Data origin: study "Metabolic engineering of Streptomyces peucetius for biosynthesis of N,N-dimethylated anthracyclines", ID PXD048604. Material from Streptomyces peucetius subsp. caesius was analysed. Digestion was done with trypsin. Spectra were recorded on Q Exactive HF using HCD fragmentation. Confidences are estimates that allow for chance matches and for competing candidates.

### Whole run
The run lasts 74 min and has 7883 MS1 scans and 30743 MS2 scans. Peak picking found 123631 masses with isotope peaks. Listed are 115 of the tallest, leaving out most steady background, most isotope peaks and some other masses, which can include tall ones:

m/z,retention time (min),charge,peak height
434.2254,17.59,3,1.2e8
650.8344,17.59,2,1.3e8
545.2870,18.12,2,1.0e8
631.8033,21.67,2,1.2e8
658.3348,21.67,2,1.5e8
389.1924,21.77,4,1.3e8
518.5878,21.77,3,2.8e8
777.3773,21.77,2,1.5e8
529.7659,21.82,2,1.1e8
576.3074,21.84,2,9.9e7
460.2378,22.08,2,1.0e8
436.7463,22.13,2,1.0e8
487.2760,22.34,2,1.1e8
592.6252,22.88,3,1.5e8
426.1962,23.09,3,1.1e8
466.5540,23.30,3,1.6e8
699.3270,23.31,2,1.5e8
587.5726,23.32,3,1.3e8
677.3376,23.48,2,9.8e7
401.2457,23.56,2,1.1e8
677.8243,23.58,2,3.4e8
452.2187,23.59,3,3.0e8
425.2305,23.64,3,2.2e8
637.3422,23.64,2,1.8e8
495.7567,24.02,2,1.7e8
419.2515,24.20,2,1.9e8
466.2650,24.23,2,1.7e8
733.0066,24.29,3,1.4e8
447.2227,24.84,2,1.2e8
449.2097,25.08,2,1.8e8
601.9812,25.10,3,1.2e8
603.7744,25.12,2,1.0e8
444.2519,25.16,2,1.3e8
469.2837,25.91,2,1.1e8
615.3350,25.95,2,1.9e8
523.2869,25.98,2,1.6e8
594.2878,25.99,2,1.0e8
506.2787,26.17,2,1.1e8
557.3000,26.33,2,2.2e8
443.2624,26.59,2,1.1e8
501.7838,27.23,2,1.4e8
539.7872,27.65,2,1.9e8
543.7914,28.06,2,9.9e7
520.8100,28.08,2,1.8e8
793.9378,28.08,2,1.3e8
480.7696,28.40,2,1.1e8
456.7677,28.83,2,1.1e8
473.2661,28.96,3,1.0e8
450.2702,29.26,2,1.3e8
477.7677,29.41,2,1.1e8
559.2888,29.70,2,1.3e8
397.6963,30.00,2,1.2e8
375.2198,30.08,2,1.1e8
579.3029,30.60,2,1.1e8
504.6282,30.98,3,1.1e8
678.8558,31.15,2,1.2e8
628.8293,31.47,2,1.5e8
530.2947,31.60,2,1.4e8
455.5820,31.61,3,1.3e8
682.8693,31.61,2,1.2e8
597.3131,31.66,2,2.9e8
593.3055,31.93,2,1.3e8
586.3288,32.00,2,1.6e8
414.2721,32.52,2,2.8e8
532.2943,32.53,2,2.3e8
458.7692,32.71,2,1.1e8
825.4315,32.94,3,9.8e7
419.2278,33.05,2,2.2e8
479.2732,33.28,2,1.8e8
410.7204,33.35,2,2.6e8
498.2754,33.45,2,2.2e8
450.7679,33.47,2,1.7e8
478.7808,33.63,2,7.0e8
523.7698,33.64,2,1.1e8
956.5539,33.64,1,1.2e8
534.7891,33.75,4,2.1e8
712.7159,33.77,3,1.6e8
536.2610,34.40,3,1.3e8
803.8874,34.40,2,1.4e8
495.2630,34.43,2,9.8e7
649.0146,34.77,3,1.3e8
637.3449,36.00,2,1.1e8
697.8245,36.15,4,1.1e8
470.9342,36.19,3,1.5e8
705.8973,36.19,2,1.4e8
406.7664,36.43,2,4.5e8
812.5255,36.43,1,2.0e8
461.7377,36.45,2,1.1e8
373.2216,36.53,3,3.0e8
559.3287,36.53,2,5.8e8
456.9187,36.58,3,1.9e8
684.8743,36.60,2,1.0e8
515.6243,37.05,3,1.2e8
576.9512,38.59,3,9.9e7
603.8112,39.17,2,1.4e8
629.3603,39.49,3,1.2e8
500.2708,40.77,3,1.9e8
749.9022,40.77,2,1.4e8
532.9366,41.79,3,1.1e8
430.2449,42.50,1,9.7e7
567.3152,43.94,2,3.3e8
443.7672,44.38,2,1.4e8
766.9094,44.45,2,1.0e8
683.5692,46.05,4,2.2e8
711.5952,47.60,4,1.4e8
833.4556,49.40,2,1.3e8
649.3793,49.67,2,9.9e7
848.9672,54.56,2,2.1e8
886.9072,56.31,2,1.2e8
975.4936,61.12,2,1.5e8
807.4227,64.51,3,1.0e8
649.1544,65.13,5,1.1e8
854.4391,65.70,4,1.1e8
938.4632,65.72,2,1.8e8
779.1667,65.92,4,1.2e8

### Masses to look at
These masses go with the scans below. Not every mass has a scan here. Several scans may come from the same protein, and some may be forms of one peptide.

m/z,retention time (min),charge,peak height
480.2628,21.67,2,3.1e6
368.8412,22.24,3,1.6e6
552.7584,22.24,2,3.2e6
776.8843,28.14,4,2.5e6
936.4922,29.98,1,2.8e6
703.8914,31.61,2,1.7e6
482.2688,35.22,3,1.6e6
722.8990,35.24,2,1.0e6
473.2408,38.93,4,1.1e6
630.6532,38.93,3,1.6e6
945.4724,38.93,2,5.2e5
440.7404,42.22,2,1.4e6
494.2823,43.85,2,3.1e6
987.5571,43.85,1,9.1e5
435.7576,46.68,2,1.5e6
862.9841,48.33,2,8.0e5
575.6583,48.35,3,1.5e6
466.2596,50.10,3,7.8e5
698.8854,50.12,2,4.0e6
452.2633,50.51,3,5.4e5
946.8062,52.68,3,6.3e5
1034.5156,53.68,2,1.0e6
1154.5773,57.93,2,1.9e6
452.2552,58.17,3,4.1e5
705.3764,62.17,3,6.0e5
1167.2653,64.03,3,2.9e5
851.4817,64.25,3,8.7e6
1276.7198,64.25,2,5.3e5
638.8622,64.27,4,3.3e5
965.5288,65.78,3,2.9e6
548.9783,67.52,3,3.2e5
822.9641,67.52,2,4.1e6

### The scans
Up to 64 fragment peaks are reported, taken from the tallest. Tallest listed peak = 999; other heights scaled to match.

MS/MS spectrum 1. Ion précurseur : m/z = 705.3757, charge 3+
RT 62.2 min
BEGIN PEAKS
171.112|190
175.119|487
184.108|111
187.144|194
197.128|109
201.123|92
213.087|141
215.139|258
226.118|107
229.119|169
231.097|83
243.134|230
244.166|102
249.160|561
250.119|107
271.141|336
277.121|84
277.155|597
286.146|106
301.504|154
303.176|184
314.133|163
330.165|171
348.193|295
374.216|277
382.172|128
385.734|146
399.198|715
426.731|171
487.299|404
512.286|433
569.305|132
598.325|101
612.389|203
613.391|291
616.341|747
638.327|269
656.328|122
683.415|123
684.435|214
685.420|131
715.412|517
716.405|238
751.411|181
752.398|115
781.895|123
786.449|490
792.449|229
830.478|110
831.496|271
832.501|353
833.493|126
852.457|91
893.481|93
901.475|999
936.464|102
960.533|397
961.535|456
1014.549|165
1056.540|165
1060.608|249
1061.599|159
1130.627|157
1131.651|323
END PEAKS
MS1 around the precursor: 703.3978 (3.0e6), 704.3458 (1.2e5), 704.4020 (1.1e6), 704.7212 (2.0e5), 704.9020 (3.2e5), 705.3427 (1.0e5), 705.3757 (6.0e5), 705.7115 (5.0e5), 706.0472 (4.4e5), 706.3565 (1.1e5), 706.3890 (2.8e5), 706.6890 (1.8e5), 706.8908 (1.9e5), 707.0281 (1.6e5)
Best match: no confident match

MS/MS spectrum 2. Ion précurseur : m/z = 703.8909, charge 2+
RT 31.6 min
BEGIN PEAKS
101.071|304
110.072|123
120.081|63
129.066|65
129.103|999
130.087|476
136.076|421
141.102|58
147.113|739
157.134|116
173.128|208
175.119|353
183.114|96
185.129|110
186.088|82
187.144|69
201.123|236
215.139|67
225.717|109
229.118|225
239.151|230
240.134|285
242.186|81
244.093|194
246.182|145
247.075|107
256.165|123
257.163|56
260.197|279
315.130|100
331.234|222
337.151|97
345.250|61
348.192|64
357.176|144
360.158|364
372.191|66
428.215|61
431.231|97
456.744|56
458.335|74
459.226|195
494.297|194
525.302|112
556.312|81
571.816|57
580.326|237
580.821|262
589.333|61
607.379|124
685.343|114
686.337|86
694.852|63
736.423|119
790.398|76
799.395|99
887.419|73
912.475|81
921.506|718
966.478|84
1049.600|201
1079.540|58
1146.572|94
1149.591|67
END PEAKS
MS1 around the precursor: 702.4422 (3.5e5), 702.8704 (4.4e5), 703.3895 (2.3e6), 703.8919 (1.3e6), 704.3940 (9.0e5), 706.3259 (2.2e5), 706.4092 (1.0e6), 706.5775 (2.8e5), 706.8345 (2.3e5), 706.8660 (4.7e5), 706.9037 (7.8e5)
Best match: LDQKGQELYAIK via the M+1 peak
Posterior probability: 99%
Source protein: ABC transporter ATP-binding protein (OGH68_23885, A0ABY6IB22)
Fragment annotation: Q immonium at 101.07 | y1-H2O at 129.10 | y1-NH3 at 130.09 | Y immonium at 136.08 | y1 at 147.11 | int(AI-CO) at 157.13 | int(AI) at 185.13 | int(GQ) at 186.09 | a2 at 201.12 | b2 at 229.12 | y2-H2O at 242.19 | int(DQ) at 244.09 | int(QK) at 257.16 | y2 at 260.20 | int(GQE) at 315.13 | y3 at 331.23 | int(LYA) at 348.19 | b3 at 357.18 | int(GQEL) at 428.22 | b8(2+) at 456.74 | y4 at 494.30 | y9(2+) at 525.30 | y10-H2O(2+) at 580.33 | y10-NH3(2+) at 580.82 | y10(2+) at 589.33 | y5 at 607.38 | y6 at 736.42 | b7 at 799.40 | b8 at 912.48 | y8 at 921.51 | y9 at 1049.60 | b10 at 1146.57

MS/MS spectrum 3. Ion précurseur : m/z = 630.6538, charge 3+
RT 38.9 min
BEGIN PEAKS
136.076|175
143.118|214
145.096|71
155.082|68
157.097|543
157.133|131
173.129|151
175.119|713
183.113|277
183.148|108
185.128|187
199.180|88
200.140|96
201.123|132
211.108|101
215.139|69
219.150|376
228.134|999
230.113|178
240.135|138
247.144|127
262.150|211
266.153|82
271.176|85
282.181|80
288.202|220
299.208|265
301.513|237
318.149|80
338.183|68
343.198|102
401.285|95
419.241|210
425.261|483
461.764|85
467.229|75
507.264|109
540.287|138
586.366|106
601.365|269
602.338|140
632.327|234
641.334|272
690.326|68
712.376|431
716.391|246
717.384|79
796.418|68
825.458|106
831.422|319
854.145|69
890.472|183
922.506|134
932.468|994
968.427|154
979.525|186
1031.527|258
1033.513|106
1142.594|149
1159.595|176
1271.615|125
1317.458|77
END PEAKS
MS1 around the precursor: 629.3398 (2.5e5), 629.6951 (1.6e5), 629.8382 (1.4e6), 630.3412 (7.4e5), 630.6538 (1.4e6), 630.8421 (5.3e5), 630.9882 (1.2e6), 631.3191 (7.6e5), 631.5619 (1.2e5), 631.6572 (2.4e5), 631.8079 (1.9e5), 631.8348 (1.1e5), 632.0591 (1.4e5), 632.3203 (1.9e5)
Best match: VFDEKEYGPLATDHLR
Posterior probability: 99%
Source protein: Arginine deiminase (arcA, A0ABY6IDI8)
Fragment annotation: Y immonium at 136.08 | y1 at 175.12 | a2 at 219.15 | b2 at 247.14 | y2-NH3 at 271.18 | int(PLA) at 282.18 | y2 at 288.20 | y3 at 425.26 | y8(2+) at 461.76 | y4 at 540.29 | y5 at 641.33 | y6 at 712.38 | y7 at 825.46 | y8 at 922.51 | b8 at 968.43 | y9 at 979.53 | y10 at 1142.59 | y11 at 1271.62
Likely interfering peptide: VGAVTDDAEILR, 2+, precursor 629.84. Ions: b2 at 157.10 | b3 at 228.13 | y3 at 401.29 | y5 at 601.37 | y6 at 716.39 | y7 at 831.42 | y8 at 932.47 | y11 at 1159.60

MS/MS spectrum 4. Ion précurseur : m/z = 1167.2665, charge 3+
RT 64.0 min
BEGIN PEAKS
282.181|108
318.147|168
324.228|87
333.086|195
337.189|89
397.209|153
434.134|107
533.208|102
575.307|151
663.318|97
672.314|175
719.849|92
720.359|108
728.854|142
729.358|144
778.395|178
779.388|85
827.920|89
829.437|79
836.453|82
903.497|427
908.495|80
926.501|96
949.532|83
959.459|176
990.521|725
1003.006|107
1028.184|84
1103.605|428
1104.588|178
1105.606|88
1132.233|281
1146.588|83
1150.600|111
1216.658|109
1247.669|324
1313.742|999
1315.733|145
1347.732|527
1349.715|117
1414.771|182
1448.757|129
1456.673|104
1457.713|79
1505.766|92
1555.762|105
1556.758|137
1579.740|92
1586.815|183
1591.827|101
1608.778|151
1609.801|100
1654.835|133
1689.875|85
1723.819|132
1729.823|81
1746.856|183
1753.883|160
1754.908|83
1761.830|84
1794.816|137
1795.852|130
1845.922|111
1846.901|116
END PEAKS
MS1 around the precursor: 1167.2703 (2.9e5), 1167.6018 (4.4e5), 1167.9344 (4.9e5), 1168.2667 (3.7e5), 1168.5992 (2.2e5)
Best match: M[+15.9949]GLEELGGRPE[+14.0157]GTVVVVC[+57.0215]GDTPLLSGGTLSELAR
Posterior probability: 25%
Lower-ranked matches: another sequence or form - 75%
Fragment annotation: b3 at 318.15 | int(PLL) at 324.23 | int(C[+57.0215]GD) at 333.09 | int(C[+57.0215]GDT) at 434.13 | y5 at 575.31 | b14-H2O(2+) at 719.85 | b14-NH3(2+) at 720.36 | b14(2+) at 728.85 | b14(2+)+i at 729.36 | b15(2+) at 778.40 | b16(2+) at 827.92 | y8-NH3 at 829.44 | y9 at 903.50 | b9 at 959.46 | y10 at 990.52 | y11 at 1103.61 | y12 at 1216.66 | y13 at 1313.74 | y14 at 1414.77 | b14 at 1456.67 | b15 at 1555.76 | b15+i at 1556.76 | y16 at 1586.82 | y31(2+) at 1591.83 | b16 at 1654.84 | y17-NH3 at 1729.82 | y17 at 1746.86 | b17 at 1753.88 | y18 at 1845.92

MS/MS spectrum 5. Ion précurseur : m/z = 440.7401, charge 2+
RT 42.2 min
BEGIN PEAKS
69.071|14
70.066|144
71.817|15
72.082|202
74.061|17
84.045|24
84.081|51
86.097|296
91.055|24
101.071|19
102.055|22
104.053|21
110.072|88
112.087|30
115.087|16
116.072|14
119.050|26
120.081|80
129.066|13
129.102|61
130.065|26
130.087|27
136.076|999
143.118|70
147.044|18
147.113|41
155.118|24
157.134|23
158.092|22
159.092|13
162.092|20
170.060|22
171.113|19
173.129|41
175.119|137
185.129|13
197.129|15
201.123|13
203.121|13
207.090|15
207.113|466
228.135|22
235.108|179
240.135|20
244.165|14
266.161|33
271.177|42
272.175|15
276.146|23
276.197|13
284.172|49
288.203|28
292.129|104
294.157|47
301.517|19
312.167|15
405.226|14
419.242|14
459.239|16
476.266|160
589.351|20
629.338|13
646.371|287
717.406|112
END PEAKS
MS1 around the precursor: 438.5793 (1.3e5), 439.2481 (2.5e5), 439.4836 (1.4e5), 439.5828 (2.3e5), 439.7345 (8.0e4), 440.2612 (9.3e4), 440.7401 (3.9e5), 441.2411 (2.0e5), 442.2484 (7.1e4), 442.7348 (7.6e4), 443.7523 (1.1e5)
Best match: YAGLGMLR
Posterior probability: 99%
Source protein: Arginine deiminase (arcA, A0ABY6IDI8)
Fragment annotation: L/I immonium at 86.10 | int(AG-CO) at 101.07 | M immonium at 104.05 | R-NH3 immonium at 112.09 | int(AG) at 129.07 | Y immonium at 136.08 | int(GL-CO) at 143.12 | y1-NH3 at 158.09 | int(GL) at 171.11 | y1 at 175.12 | a2 at 207.11 | int(GLG) at 228.14 | b2 at 235.11 | y2-NH3 at 271.18 | y2 at 288.20 | b3 at 292.13 | y3 at 419.24 | y4-NH3 at 459.24 | y4 at 476.27 | y5 at 589.35 | y6-NH3 at 629.34 | y6 at 646.37 | y7 at 717.41

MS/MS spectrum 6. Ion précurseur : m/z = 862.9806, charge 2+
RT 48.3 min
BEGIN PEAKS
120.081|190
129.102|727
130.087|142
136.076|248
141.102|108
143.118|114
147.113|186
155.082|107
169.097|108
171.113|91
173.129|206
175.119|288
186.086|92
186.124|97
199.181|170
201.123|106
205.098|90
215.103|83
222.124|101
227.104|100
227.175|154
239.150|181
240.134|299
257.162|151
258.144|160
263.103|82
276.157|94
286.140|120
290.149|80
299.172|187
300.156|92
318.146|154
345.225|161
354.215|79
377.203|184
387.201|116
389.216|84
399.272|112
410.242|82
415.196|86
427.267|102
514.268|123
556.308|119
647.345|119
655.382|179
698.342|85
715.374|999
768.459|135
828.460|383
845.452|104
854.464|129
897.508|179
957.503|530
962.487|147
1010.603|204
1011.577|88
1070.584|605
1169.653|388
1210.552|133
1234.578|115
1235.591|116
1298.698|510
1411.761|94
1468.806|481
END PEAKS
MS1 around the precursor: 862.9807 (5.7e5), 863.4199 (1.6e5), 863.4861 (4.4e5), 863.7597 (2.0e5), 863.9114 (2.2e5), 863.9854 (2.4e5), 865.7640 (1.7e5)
Best match: KQGIEVIEIPGSELGR
Posterior probability: 99%
Source protein: Arginine deiminase (arcA, A0ABY6IDI8)
Fragment annotation: int(GI-CO) at 143.12 | int(PG) at 155.08 | int(GI) at 171.11 | y1 at 175.12 | int(QG) at 186.09 | b2-H2O at 239.15 | b2-NH3 at 240.13 | b2 at 257.16 | int(QGI) at 299.17 | int(GIE) at 300.16 | y3 at 345.23 | a4 at 399.27 | b4-NH3 at 410.24 | b4 at 427.27 | b5 at 556.31 | b6 at 655.38 | y7-NH3 at 698.34 | y7 at 715.37 | b7 at 768.46 | y8 at 828.46 | precursor-NH3(2+) at 854.46 | b8 at 897.51 | y9 at 957.50 | b9 at 1010.60 | y10 at 1070.58 | y11 at 1169.65 | y12 at 1298.70 | y13 at 1411.76 | y14 at 1468.81

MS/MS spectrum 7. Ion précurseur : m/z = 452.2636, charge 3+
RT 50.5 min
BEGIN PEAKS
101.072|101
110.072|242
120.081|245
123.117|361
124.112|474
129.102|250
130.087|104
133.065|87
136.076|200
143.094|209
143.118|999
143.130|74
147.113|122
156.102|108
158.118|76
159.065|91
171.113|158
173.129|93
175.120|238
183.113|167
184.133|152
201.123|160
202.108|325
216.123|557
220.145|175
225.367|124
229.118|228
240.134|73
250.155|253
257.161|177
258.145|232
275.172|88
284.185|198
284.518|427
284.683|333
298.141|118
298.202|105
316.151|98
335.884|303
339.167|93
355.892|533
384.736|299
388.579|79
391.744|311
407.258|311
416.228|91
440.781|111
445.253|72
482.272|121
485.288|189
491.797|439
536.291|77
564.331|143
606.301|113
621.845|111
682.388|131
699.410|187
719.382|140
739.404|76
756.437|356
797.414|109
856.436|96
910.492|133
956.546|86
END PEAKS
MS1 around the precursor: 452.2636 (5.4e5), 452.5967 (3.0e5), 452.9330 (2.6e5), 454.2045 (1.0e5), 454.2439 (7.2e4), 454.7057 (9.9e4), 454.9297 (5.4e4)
Best match: GLLDSIPRLDQK
Posterior probability: 99%
Source protein: ABC transporter ATP-binding protein (OGH68_23885, A0ABY6IB22)
Fragment annotation: Q immonium at 101.07 | y1-H2O at 129.10 | y1-NH3 at 130.09 | a2 at 143.12 | y1 at 147.11 | b2 at 171.11 | y2-H2O at 257.16 | y2-NH3 at 258.15 | y2 at 275.17 | y9(2+) at 536.29 | y6-NH3 at 739.40 | y6 at 756.44 | y8 at 956.55

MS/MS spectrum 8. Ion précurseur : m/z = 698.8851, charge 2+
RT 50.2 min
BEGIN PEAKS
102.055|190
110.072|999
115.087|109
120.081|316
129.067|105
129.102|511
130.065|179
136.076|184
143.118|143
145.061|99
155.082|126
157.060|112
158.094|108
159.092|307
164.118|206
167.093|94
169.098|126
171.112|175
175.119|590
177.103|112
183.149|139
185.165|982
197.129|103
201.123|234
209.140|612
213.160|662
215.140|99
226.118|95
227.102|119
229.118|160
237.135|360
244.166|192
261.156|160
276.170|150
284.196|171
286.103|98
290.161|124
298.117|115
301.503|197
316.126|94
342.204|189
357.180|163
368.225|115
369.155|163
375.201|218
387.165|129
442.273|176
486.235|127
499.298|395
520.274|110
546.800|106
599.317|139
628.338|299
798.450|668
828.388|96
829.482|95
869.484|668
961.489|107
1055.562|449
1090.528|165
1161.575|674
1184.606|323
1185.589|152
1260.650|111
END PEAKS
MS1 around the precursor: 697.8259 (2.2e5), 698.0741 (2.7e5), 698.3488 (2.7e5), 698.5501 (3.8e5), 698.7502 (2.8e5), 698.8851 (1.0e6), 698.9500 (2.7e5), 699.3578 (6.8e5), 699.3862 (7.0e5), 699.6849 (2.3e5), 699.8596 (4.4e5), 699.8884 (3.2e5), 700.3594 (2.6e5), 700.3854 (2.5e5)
Best match: LVEWAVAEGGPIR
Posterior probability: 99%
Fragment annotation: E immonium at 102.06 | y1-NH3 at 158.09 | W immonium at 159.09 | y1 at 175.12 | a2 at 185.17 | b2 at 213.16 | b3 at 342.20 | int(VAEG) at 357.18 | y3-NH3 at 368.23 | int(EWA-H2O) at 369.16 | int(EWA) at 387.17 | y4 at 442.27 | int(VEWA) at 486.24 | y5 at 499.30 | b5 at 599.32 | y6 at 628.34 | y8 at 798.45 | y9 at 869.48 | y10 at 1055.56 | y11 at 1184.61

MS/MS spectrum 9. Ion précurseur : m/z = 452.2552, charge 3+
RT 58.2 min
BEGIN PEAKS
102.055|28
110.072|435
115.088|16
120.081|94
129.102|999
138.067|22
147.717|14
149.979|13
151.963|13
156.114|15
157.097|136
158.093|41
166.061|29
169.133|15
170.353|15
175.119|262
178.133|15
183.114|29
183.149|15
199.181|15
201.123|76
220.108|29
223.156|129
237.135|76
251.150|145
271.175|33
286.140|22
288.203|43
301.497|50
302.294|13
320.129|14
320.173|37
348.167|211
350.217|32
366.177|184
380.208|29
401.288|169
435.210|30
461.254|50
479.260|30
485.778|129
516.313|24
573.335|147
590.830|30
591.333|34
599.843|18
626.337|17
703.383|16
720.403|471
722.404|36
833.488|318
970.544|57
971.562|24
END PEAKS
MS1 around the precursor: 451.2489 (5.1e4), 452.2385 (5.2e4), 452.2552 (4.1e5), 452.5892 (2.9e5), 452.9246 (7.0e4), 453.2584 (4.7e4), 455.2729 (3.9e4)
Best match: GVEVHLFGDLLR
Posterior probability: 99%
Source protein: Arginine deiminase (arcA, A0ABY6IDI8)
Fragment annotation: E immonium at 102.06 | H immonium at 110.07 | F immonium at 120.08 | a2 at 129.10 | b2 at 157.10 | y1-NH3 at 158.09 | y1 at 175.12 | int(HL-CO) at 223.16 | int(VH) at 237.14 | int(HL) at 251.15 | y2-NH3 at 271.18 | b3 at 286.14 | y2 at 288.20 | int(EVH-H2O) at 348.17 | int(VHL) at 350.22 | int(EVH) at 366.18 | y3 at 401.29 | int(EVHL) at 479.26 | y8(2+) at 485.78 | y4 at 516.31 | y5 at 573.34 | y6-NH3 at 703.38 | y6 at 720.40 | y7 at 833.49 | y8 at 970.54

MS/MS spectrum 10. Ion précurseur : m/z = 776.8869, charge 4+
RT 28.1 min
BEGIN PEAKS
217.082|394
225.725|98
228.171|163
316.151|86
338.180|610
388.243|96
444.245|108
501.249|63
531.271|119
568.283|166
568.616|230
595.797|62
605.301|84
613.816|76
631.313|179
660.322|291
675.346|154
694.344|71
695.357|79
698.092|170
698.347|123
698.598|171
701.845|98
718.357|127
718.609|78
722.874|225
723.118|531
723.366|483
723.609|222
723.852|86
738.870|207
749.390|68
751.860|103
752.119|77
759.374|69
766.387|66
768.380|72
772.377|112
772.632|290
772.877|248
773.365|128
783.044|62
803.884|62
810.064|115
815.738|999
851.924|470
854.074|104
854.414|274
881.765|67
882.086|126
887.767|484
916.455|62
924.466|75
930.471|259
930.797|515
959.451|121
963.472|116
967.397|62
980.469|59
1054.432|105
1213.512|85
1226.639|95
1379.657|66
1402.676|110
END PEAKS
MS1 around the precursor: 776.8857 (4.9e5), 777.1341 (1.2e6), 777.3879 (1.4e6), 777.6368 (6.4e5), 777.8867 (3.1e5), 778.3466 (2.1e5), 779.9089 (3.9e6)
Best match: no peptide assigned

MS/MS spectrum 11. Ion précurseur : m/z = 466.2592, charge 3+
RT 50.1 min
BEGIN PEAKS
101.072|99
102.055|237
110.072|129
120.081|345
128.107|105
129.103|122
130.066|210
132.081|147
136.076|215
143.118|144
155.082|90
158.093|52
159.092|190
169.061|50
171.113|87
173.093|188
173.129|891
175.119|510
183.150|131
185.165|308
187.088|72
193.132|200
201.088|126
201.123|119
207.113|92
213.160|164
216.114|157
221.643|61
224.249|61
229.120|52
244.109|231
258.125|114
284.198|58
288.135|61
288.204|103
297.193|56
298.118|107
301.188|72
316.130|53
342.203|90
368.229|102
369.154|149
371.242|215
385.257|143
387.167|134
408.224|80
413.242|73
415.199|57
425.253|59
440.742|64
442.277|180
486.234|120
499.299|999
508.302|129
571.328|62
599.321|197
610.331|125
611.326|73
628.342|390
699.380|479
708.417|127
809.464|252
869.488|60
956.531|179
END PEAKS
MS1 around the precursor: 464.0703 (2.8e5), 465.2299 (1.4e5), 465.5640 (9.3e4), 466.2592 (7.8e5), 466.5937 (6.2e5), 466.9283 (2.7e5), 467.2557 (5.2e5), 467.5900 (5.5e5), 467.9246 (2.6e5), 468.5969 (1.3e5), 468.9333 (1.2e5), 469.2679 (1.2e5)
Same neutral mass as scan 8, in a different charge state and at about the same time. Shared peaks include that scan's b2, b3, b5, y1, y4, y5, y6 and y9.
Best match: LVEWAVAEGGPIR
Posterior probability: 99%
Fragment annotation: E immonium at 102.06 | int(AV-CO) at 143.12 | int(GP) at 155.08 | y1-NH3 at 158.09 | W immonium at 159.09 | int(AV) at 171.11 | int(AE-CO) at 173.09 | y1 at 175.12 | a2 at 185.17 | y3(2+) at 193.13 | int(AE) at 201.09 | b2 at 213.16 | y4(2+) at 221.64 | int(VE) at 229.12 | int(WA) at 258.13 | int(EW-CO) at 288.14 | y2 at 288.20 | int(EW-H2O) at 298.12 | int(EW) at 316.13 | b3 at 342.20 | y3-NH3 at 368.23 | int(EWA-H2O) at 369.15 | y3 at 385.26 | int(EWA) at 387.17 | int(VEW) at 415.20 | y4-NH3 at 425.25 | y4 at 442.28 | int(VEWA) at 486.23 | y5 at 499.30 | a5 at 571.33 | b5 at 599.32 | y6-H2O at 610.33 | y6 at 628.34 | y7 at 699.38 | y9 at 869.49
Likely interfering peptide: TVGWFTSLHPVR, 3+, precursor 467.25. Ions: b2 at 201.12 | y3 at 371.24 | y4 at 508.30 | y6 at 708.42 | y7 at 809.46 | y8 at 956.53

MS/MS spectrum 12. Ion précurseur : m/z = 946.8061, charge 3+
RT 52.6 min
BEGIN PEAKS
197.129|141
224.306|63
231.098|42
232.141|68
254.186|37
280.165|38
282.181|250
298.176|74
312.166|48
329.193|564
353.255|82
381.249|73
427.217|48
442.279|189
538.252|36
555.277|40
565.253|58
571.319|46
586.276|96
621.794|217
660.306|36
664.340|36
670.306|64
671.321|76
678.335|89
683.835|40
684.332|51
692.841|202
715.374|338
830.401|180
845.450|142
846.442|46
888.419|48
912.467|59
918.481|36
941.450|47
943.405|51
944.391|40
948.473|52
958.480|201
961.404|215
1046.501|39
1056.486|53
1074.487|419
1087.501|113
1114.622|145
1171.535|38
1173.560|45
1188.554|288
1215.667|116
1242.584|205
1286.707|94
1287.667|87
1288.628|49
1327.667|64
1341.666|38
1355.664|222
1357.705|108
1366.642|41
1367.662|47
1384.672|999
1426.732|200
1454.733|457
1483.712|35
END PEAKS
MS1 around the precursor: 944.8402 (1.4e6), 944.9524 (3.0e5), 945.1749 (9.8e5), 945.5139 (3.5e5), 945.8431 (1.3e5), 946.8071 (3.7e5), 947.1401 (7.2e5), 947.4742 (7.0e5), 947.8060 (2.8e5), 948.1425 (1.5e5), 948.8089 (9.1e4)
Best match: ADDIC[+57.0215]RTEIPALVPVTEQDGSELPGR
Posterior probability: 99%
Source protein: ABC transporter ATP-binding protein (OGH68_23885, A0ABY6IB22)
Fragment annotation: int(VP) at 197.13 | int(TE) at 231.10 | y2 at 232.14 | int(PVT-H2O) at 280.17 | int(IPA) at 282.18 | int(PVT) at 298.18 | y3-NH3 at 312.17 | y3 at 329.19 | int(PALV) at 381.25 | int(PVTE) at 427.22 | y4 at 442.28 | int(PVTEQ) at 555.28 | y5 at 571.32 | b10(2+) at 586.28 | b11(2+) at 621.79 | int(PVTEQD) at 670.31 | b12(2+) at 678.34 | y13-H2O(2+) at 683.84 | y13-NH3(2+) at 684.33 | y13(2+) at 692.84 | y7 at 715.37 | y8 at 830.40 | y23(3+) at 846.44 | b8-H2O at 943.41 | b8 at 961.40 | a9 at 1046.50 | b9-H2O at 1056.49 | b9 at 1074.49 | y10 at 1087.50 | b10 at 1171.54 | y11 at 1188.55 | b11 at 1242.58 | a12 at 1327.67 | b12 at 1355.66 | y13 at 1384.67 | a13 at 1426.73 | b13 at 1454.73

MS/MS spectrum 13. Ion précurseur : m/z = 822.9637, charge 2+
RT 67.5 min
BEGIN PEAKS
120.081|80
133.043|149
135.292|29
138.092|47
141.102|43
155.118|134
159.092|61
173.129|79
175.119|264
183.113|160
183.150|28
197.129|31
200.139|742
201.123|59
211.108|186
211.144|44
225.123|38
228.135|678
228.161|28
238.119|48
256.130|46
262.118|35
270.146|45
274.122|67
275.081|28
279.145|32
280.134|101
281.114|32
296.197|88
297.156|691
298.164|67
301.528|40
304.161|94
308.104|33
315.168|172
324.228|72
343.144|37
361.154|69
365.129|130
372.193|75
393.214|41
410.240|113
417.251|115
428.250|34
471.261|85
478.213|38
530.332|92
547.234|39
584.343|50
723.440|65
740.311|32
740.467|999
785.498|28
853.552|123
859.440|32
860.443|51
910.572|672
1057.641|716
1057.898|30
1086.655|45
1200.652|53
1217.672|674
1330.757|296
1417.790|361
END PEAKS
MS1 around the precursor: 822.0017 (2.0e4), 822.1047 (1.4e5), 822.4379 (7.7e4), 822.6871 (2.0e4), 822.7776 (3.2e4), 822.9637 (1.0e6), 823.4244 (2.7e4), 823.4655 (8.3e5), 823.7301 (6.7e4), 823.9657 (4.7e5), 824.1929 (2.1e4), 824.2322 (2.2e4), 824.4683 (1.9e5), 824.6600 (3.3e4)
Best match: NLSLC[+57.0215]FGLPLLLER
Posterior probability: 99%
Fragment annotation: F immonium at 120.08 | C(cam) immonium at 133.04 | int(LS-CO) at 173.13 | y1 at 175.12 | int(LS-H2O) at 183.11 | int(LP-CO) at 183.15 | a2 at 200.14 | int(LS) at 201.12 | b2-NH3 at 211.11 | int(LP) at 211.14 | b2 at 228.14 | int(LC[+57.0215]) at 274.12 | b3-H2O at 297.16 | y2 at 304.16 | b3 at 315.17 | int(LPL) at 324.23 | int(SLC[+57.0215]-H2O) at 343.14 | int(SLC[+57.0215]) at 361.15 | int(C[+57.0215]FG) at 365.13 | b4-H2O at 410.24 | y3 at 417.25 | b4 at 428.25 | int(LC[+57.0215]FG) at 478.21 | y4 at 530.33 | y6-NH3 at 723.44 | y6 at 740.47 | y7 at 853.55 | y8 at 910.57 | y9 at 1057.64 | y10-NH3 at 1200.65 | y10 at 1217.67 | y11 at 1330.76 | y12 at 1417.79

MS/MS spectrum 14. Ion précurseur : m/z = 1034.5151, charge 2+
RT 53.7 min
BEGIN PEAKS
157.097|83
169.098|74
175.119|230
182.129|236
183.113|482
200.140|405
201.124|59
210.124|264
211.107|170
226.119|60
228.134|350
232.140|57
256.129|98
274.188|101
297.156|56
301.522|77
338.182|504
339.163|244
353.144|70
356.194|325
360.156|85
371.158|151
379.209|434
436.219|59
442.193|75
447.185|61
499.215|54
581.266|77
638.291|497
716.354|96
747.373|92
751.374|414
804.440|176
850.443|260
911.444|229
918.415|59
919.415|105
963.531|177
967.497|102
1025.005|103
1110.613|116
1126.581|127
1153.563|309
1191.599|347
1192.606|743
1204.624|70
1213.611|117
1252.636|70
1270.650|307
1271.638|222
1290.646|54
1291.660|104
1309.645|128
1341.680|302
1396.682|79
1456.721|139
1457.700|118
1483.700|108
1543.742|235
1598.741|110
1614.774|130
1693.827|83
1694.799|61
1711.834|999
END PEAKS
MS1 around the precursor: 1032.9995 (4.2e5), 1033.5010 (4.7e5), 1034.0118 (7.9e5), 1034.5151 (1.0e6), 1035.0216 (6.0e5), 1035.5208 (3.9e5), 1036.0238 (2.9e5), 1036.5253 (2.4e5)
Best match: QVQPASDAGSYLVIGSDFGR via the M+1 peak
Posterior probability: 99%
Source protein: SUKH-4 family immunity protein (OGH68_14425, A0ABY6I9A0)
Fragment annotation: int(PA) at 169.10 | y1 at 175.12 | a2 at 200.14 | b2-H2O at 210.12 | b2-NH3 at 211.11 | int(QP) at 226.12 | b2 at 228.13 | y2 at 232.14 | int(PAS) at 256.13 | int(QPA) at 297.16 | b3-H2O at 338.18 | b3-NH3 at 339.16 | b3 at 356.19 | int(PASD) at 371.16 | y3 at 379.21 | b4-NH3 at 436.22 | int(PASDA) at 442.19 | int(PASDAG) at 499.22 | y5 at 581.27 | y6 at 638.29 | y7 at 751.37 | y8 at 850.44 | y18-H2O(2+) at 911.44 | y9 at 963.53 | precursor-H2O(2+) at 1025.01 | y10 at 1126.58 | y11 at 1213.61 | y12-H2O at 1252.64 | y12 at 1270.65 | y13 at 1341.68 | y14 at 1456.72 | y15 at 1543.74 | y16 at 1614.77 | y17-H2O at 1693.83 | y17-NH3 at 1694.80 | y17 at 1711.83

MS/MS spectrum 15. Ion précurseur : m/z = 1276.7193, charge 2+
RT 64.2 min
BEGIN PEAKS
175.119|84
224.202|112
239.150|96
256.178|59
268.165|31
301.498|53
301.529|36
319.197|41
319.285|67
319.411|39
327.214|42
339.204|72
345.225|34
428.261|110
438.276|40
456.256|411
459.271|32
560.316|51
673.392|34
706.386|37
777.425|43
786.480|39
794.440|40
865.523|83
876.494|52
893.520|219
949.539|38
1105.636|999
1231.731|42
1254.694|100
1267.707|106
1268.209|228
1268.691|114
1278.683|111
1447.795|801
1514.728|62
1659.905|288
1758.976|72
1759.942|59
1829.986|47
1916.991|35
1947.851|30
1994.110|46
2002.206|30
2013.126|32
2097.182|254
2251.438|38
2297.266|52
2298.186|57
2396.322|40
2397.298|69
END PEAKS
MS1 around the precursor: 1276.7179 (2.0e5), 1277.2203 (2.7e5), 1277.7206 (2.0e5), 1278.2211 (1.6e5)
Best match: VRAEPGLAVPLQTDGVYLITGGLGR
Posterior probability: 99%
Fragment annotation: y1 at 175.12 | b2-NH3 at 239.15 | b2 at 256.18 | int(PGL) at 268.17 | b3 at 327.21 | int(PLQ) at 339.20 | y3 at 345.23 | a4 at 428.26 | b4 at 456.26 | y5 at 459.27 | y6 at 560.32 | y7 at 673.39 | b7-NH3 at 706.39 | b8-NH3 at 777.43 | y8 at 786.48 | b8 at 794.44 | a9 at 865.52 | b9-NH3 at 876.49 | b9 at 893.52 | y9 at 949.54 | y11 at 1105.64 | b12 at 1231.73 | precursor-H2O(2+) at 1267.71 | precursor-NH3(2+) at 1268.21 | b14 at 1447.80 | y16 at 1659.91 | y17 at 1758.98 | y18 at 1829.99 | y21 at 2097.18 | y23 at 2297.27

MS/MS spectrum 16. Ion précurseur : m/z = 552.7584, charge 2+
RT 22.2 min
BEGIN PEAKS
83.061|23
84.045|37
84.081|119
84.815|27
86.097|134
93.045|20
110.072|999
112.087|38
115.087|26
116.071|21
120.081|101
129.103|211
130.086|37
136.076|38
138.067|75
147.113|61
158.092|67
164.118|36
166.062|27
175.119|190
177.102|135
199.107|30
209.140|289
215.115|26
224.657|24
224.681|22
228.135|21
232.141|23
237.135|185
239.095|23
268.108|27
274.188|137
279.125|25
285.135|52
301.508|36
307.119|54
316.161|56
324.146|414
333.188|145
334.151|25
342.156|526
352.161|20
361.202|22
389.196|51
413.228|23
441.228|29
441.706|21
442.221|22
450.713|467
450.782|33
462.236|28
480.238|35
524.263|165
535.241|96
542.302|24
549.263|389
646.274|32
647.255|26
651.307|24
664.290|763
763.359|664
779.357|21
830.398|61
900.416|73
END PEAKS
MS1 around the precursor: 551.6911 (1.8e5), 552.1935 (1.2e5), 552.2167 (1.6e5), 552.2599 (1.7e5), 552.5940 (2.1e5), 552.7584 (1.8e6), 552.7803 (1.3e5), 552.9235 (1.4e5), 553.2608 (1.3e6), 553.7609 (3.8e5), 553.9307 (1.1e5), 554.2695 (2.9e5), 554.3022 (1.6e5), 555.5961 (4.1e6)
Best match: GFHVDSETGR
Posterior probability: 99%
Source protein: Arginine deiminase (arcA, A0ABY6IDI8)
Fragment annotation: E-H2O immonium at 84.05 | H immonium at 110.07 | R-NH3 immonium at 112.09 | F immonium at 120.08 | y1-NH3 at 158.09 | y1 at 175.12 | a2 at 177.10 | int(HV-CO) at 209.14 | y2-NH3 at 215.12 | y2 at 232.14 | int(HV) at 237.14 | int(FH) at 285.14 | y3-NH3 at 316.16 | b3-H2O at 324.15 | y3 at 333.19 | b3 at 342.16 | int(HVD) at 352.16 | a4 at 413.23 | b4 at 441.23 | y8-H2O(2+) at 441.71 | y8(2+) at 450.71 | y5 at 549.26 | y6-H2O at 646.27 | y6 at 664.29 | y7 at 763.36 | y8 at 900.42

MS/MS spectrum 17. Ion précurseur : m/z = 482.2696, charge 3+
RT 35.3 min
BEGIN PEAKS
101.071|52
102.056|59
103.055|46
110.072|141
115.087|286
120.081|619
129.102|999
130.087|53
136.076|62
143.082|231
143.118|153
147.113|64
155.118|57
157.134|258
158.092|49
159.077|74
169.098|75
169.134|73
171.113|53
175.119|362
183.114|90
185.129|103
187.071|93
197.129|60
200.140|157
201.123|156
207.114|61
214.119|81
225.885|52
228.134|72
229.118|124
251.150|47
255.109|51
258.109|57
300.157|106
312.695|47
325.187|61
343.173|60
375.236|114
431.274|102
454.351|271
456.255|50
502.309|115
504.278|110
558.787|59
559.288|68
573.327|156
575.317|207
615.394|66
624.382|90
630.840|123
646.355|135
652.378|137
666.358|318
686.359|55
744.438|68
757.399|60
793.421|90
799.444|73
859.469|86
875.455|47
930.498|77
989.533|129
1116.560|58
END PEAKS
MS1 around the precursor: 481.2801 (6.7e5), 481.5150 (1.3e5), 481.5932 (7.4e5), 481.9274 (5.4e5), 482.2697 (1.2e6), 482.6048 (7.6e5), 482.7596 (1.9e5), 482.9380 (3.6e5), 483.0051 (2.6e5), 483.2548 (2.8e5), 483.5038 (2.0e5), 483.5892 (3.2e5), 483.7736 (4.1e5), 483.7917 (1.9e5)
Best match: IADRPVFAAETVR
Posterior probability: 99%
Fragment annotation: E immonium at 102.06 | F immonium at 120.08 | a2 at 157.13 | y1-NH3 at 158.09 | y1 at 175.12 | b2 at 185.13 | b3 at 300.16 | int(ADR) at 343.17 | y3 at 375.24 | b4 at 456.26 | y4 at 504.28 | y10(2+) at 573.33 | y5 at 575.32 | a6 at 624.38 | y11(2+) at 630.84 | y6 at 646.36 | b6 at 652.38 | y12(2+) at 666.36 | y7 at 793.42 | b7 at 799.44 | y8-NH3 at 875.46 | y9 at 989.53

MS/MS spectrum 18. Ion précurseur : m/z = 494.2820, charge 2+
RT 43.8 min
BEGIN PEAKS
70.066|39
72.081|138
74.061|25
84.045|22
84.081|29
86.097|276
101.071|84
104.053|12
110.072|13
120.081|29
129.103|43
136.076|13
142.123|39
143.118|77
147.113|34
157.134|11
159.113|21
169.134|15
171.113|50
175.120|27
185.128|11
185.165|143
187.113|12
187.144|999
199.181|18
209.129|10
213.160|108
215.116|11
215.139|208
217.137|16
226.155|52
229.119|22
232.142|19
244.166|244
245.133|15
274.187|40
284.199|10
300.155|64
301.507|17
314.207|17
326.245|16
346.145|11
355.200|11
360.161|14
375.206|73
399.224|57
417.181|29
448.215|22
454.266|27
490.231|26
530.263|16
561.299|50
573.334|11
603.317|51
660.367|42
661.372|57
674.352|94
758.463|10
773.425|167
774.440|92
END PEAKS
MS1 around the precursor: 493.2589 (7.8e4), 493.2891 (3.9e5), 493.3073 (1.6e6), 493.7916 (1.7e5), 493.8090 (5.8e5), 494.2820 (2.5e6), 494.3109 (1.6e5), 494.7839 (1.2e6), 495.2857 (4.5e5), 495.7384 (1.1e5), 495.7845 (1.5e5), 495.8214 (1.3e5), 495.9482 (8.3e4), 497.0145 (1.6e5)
Best match: TIVALDMPK
Posterior probability: 99%
Source protein: Arginine deiminase (arcA, A0ABY6IDI8)
Fragment annotation: P immonium at 70.07 | V immonium at 72.08 | a1 at 74.06 | K-NH3 immonium at 84.08 | L/I immonium at 86.10 | M immonium at 104.05 | y1-H2O at 129.10 | int(VA-CO) at 143.12 | y1 at 147.11 | int(AL-CO) at 157.13 | int(VA) at 171.11 | int(AL) at 185.13 | a2 at 187.14 | b2 at 215.14 | y2-H2O at 226.16 | int(LD) at 229.12 | y2 at 244.17 | int(IVA) at 284.20 | int(ALD) at 300.16 | b3 at 314.21 | int(LDM) at 360.16 | y3 at 375.21 | int(VALD) at 399.22 | y4 at 490.23 | y5 at 603.32 | y6 at 674.35 | y7 at 773.43
Likely interfering peptide: VLIVLSEGR, 2+, precursor 493.31. Ions: y1 at 175.12 | b2 at 213.16 | y2 at 232.14 | b3 at 326.25 | y4 at 448.22 | y5 at 561.30 | y6 at 660.37

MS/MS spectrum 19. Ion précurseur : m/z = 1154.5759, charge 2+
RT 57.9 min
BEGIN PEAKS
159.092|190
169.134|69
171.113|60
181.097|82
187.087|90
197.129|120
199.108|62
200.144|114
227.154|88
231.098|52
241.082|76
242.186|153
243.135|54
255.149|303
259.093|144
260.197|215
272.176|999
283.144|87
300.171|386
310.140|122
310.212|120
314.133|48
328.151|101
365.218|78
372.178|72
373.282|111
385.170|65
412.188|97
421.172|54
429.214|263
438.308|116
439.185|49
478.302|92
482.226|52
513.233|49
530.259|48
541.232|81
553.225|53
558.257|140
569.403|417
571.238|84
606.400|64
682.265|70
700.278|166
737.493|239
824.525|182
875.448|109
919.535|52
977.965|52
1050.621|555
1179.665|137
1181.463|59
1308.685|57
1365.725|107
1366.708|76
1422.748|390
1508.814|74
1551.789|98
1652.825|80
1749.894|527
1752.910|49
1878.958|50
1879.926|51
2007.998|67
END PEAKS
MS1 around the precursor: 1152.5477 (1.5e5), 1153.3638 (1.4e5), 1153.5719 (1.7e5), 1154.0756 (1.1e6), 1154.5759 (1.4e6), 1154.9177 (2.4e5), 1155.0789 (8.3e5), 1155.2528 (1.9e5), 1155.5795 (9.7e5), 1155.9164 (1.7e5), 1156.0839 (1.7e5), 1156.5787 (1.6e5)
Best match: unidentified

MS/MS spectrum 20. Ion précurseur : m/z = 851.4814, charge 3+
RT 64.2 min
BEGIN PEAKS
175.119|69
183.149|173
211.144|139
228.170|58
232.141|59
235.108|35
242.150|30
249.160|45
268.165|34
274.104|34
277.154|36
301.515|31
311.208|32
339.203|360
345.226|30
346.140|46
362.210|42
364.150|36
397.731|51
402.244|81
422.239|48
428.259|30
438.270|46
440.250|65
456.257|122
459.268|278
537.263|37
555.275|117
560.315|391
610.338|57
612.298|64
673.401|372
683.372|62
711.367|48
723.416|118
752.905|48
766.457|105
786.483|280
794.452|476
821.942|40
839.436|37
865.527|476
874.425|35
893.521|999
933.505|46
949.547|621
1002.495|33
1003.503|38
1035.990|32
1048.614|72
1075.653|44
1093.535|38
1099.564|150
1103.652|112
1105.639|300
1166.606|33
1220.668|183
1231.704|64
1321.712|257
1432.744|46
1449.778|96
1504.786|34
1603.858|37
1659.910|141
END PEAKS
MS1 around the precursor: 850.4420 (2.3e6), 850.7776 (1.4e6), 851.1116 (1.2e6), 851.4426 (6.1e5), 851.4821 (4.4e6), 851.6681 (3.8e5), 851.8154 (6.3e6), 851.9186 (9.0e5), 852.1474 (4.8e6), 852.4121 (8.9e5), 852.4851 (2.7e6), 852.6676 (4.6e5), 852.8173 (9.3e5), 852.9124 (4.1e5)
Same neutral mass as scan 15, at another charge and at about the same time. Shared peaks include that scan's y3, y5, y6, y7, y8, y9, y11 and y16.
Best match: VRAEPGLAVPLQTDGVYLITGGLGR
Posterior probability: 99%
Fragment annotation: y1 at 175.12 | int(PL-CO) at 183.15 | int(PL) at 211.14 | y2 at 232.14 | int(LQ) at 242.15 | int(PGL) at 268.17 | int(TDG) at 274.10 | b5(2+) at 277.15 | int(PLQ) at 339.20 | y3 at 345.23 | b7(2+) at 362.21 | b8(2+) at 397.73 | y4 at 402.24 | a4 at 428.26 | int(VPLQ) at 438.27 | int(PLQT) at 440.25 | b4 at 456.26 | y5 at 459.27 | int(PLQTD) at 555.28 | y6 at 560.32 | b6 at 610.34 | int(PLQTDG) at 612.30 | y7 at 673.40 | b7 at 723.42 | b15(2+) at 752.91 | a8 at 766.46 | y8 at 786.48 | b8 at 794.45 | y16-NH3(2+) at 821.94 | a9 at 865.53 | b9 at 893.52 | y9 at 949.55 | y10 at 1048.61 | b11 at 1103.65 | y11 at 1105.64 | y12 at 1220.67 | b12 at 1231.70 | y13 at 1321.71 | y14-NH3 at 1432.74 | y14 at 1449.78 | y16 at 1659.91

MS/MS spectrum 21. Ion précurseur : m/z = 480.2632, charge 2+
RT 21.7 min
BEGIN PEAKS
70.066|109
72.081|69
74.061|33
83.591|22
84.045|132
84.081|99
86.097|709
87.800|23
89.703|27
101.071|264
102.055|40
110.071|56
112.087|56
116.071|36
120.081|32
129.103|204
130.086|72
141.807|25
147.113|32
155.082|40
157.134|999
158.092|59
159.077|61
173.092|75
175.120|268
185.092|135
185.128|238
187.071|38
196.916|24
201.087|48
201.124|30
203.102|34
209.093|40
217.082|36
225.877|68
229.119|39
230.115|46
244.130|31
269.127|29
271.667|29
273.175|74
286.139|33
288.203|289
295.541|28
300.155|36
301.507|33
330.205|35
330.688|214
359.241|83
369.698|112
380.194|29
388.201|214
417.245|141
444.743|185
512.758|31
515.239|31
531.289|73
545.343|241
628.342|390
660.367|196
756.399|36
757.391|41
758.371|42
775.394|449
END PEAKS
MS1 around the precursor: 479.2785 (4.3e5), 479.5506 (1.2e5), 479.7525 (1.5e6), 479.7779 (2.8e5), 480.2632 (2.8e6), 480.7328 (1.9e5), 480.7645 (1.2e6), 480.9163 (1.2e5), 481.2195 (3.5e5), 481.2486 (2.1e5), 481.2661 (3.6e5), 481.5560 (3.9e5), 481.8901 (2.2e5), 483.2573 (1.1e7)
Best match: ALDDKELR
Posterior probability: 99%
Fragment annotation: E-H2O immonium at 84.05 | K-NH3 immonium at 84.08 | L/I immonium at 86.10 | E immonium at 102.06 | R-NH3 immonium at 112.09 | a2 at 157.13 | y1-NH3 at 158.09 | y1 at 175.12 | b2 at 185.13 | int(LD-CO) at 201.12 | int(LD) at 229.12 | int(DK) at 244.13 | y4(2+) at 273.18 | y2 at 288.20 | b3 at 300.16 | y5(2+) at 330.69 | y6(2+) at 388.20 | y3 at 417.25 | y7(2+) at 444.74 | y4 at 545.34 | y5 at 660.37 | y6-H2O at 757.39 | y6-NH3 at 758.37 | y6 at 775.39
Likely interfering peptide: TTQPGDALR, 2+, precursor 479.75. Ions: b2 at 203.10 | y3 at 359.24 | y5 at 531.29 | y6 at 628.34 | y7 at 756.40

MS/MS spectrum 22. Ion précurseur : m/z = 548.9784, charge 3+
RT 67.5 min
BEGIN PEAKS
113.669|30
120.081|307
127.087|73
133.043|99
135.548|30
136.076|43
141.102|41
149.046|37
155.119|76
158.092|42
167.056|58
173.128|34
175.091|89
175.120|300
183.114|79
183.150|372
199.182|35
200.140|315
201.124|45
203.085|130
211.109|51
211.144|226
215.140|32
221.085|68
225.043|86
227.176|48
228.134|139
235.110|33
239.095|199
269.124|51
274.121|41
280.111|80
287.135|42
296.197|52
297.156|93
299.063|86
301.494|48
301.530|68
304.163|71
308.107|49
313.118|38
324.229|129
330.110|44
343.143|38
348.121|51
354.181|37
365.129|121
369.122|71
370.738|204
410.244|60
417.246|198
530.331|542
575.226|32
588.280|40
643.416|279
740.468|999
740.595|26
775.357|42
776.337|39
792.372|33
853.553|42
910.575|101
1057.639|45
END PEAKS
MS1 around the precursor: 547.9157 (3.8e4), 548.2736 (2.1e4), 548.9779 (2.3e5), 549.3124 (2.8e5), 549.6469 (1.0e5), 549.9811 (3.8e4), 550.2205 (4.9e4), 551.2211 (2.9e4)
The same neutral mass as scan 13, at another charge and at about the same time. Recurring here: that scan's y1, y2, y3, y4, y6, y7, y8 and y9.
Best match: NLSLC[+57.0215]FGLPLLLER
Posterior probability: 99%
Fragment annotation: F immonium at 120.08 | C(cam) immonium at 133.04 | y1-NH3 at 158.09 | int(LS-CO) at 173.13 | y1 at 175.12 | int(LS-H2O) at 183.11 | int(LP-CO) at 183.15 | int(LL-CO) at 199.18 | a2 at 200.14 | int(LS) at 201.12 | b2-NH3 at 211.11 | int(LP) at 211.14 | int(LL) at 227.18 | b2 at 228.13 | int(LC[+57.0215]) at 274.12 | int(C[+57.0215]F-CO) at 280.11 | y2-NH3 at 287.14 | b3-H2O at 297.16 | y2 at 304.16 | int(C[+57.0215]F) at 308.11 | int(LPL) at 324.23 | int(C[+57.0215]FG) at 365.13 | y6(2+) at 370.74 | b4-H2O at 410.24 | y3 at 417.25 | y4 at 530.33 | b5 at 588.28 | y5 at 643.42 | y6 at 740.47 | b7 at 792.37 | y7 at 853.55 | y8 at 910.58 | y9 at 1057.64

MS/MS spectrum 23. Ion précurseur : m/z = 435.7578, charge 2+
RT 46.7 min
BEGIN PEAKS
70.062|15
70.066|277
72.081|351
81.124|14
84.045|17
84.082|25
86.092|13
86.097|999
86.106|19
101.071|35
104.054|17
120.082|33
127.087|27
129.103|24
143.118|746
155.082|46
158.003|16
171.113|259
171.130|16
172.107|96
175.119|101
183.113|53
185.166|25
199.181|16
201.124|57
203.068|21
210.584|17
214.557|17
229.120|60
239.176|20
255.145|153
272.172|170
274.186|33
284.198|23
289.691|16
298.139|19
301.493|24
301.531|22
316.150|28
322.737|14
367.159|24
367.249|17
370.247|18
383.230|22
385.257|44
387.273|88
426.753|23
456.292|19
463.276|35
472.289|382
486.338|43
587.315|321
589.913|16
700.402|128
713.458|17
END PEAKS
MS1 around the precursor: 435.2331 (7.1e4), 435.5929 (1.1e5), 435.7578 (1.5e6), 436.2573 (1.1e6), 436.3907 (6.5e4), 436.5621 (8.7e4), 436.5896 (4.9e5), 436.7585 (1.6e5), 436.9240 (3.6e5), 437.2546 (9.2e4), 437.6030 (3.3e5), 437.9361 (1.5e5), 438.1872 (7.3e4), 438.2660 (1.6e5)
Relative to scan 7, the neutral mass is about 484.27 Da lighter. The peaks in common include that scan's b2. Moved by the same mass: scan 7's y6 to 272.17 (y2 here), y8 to 472.29 (y4 here).
Best match: GLLDSIPR
Posterior probability: 98%
Source protein: ABC transporter ATP-binding protein (OGH68_23885, A0ABY6IB22)
Fragment annotation: P immonium at 70.07 | L/I immonium at 86.10 | a2 at 143.12 | b2 at 171.11 | y1 at 175.12 | int(SI-H2O) at 183.11 | int(SI) at 201.12 | int(DS) at 203.07 | int(LD) at 229.12 | y2-NH3 at 255.15 | y2 at 272.17 | b3 at 284.20 | int(LDS-H2O) at 298.14 | int(LDS) at 316.15 | y3-H2O at 367.25 | y3 at 385.26 | precursor-H2O(2+) at 426.75 | y4 at 472.29 | y5 at 587.32 | y6 at 700.40

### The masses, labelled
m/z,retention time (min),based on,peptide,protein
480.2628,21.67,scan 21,ALDDKELR,-
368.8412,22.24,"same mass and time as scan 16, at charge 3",GFHVDSETGR,arcA
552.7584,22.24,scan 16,GFHVDSETGR,arcA
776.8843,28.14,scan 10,unlabelled,-
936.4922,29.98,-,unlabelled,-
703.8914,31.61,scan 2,LDQKGQELYAIK via the M+1 peak,ABC transporter ATP-binding protein (A0ABY6IB22)
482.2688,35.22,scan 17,IADRPVFAAETVR,-
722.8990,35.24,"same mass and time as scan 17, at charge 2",IADRPVFAAETVR,-
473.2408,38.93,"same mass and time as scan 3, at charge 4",VFDEKEYGPLATDHLR,arcA
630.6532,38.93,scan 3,VFDEKEYGPLATDHLR,arcA
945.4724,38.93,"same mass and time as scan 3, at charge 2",VFDEKEYGPLATDHLR,arcA
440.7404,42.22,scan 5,YAGLGMLR,arcA
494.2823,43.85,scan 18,TIVALDMPK,arcA
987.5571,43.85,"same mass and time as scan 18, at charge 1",TIVALDMPK,arcA
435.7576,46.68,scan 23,GLLDSIPR,ABC transporter ATP-binding protein (A0ABY6IB22)
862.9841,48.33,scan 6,KQGIEVIEIPGSELGR,arcA
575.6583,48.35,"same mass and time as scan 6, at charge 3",KQGIEVIEIPGSELGR,arcA
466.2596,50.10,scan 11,LVEWAVAEGGPIR,-
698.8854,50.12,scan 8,LVEWAVAEGGPIR,-
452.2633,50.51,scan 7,GLLDSIPRLDQK,ABC transporter ATP-binding protein (A0ABY6IB22)
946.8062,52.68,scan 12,ADDIC[+57.0215]RTEIPALVPVTEQDGSELPGR,ABC transporter ATP-binding protein (A0ABY6IB22)
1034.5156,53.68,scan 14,QVQPASDAGSYLVIGSDFGR via the M+1 peak,SUKH-4 family immunity protein (A0ABY6I9A0)
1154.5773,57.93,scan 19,unlabelled,-
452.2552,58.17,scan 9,GVEVHLFGDLLR,arcA
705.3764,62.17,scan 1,unlabelled,-
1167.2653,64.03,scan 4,M[+15.9949]GLEELGGRPE[+14.0157]GTVVVVC[+57.0215]GDTPLLSGGTLSELAR (only a guess),-
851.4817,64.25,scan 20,VRAEPGLAVPLQTDGVYLITGGLGR,-
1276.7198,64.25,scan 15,VRAEPGLAVPLQTDGVYLITGGLGR,-
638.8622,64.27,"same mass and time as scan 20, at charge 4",VRAEPGLAVPLQTDGVYLITGGLGR,-
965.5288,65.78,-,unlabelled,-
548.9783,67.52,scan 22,NLSLC[+57.0215]FGLPLLLER,-
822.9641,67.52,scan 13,NLSLC[+57.0215]FGLPLLLER,-

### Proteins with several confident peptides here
- Scans 2, 7, 12 and 23: 4 peptides of ABC transporter ATP-binding protein (OGH68_23885, A0ABY6IB22). These scans cover residues 273-292 and 314-339 of its 352 residues.
- Scans 3, 5, 6, 9, 16 and 18: 6 peptides of Arginine deiminase (arcA, A0ABY6IDI8). These scans cover residues 2-11, 61-72, 88-103, 259-267, 289-296 and 378-393 of its 410 residues.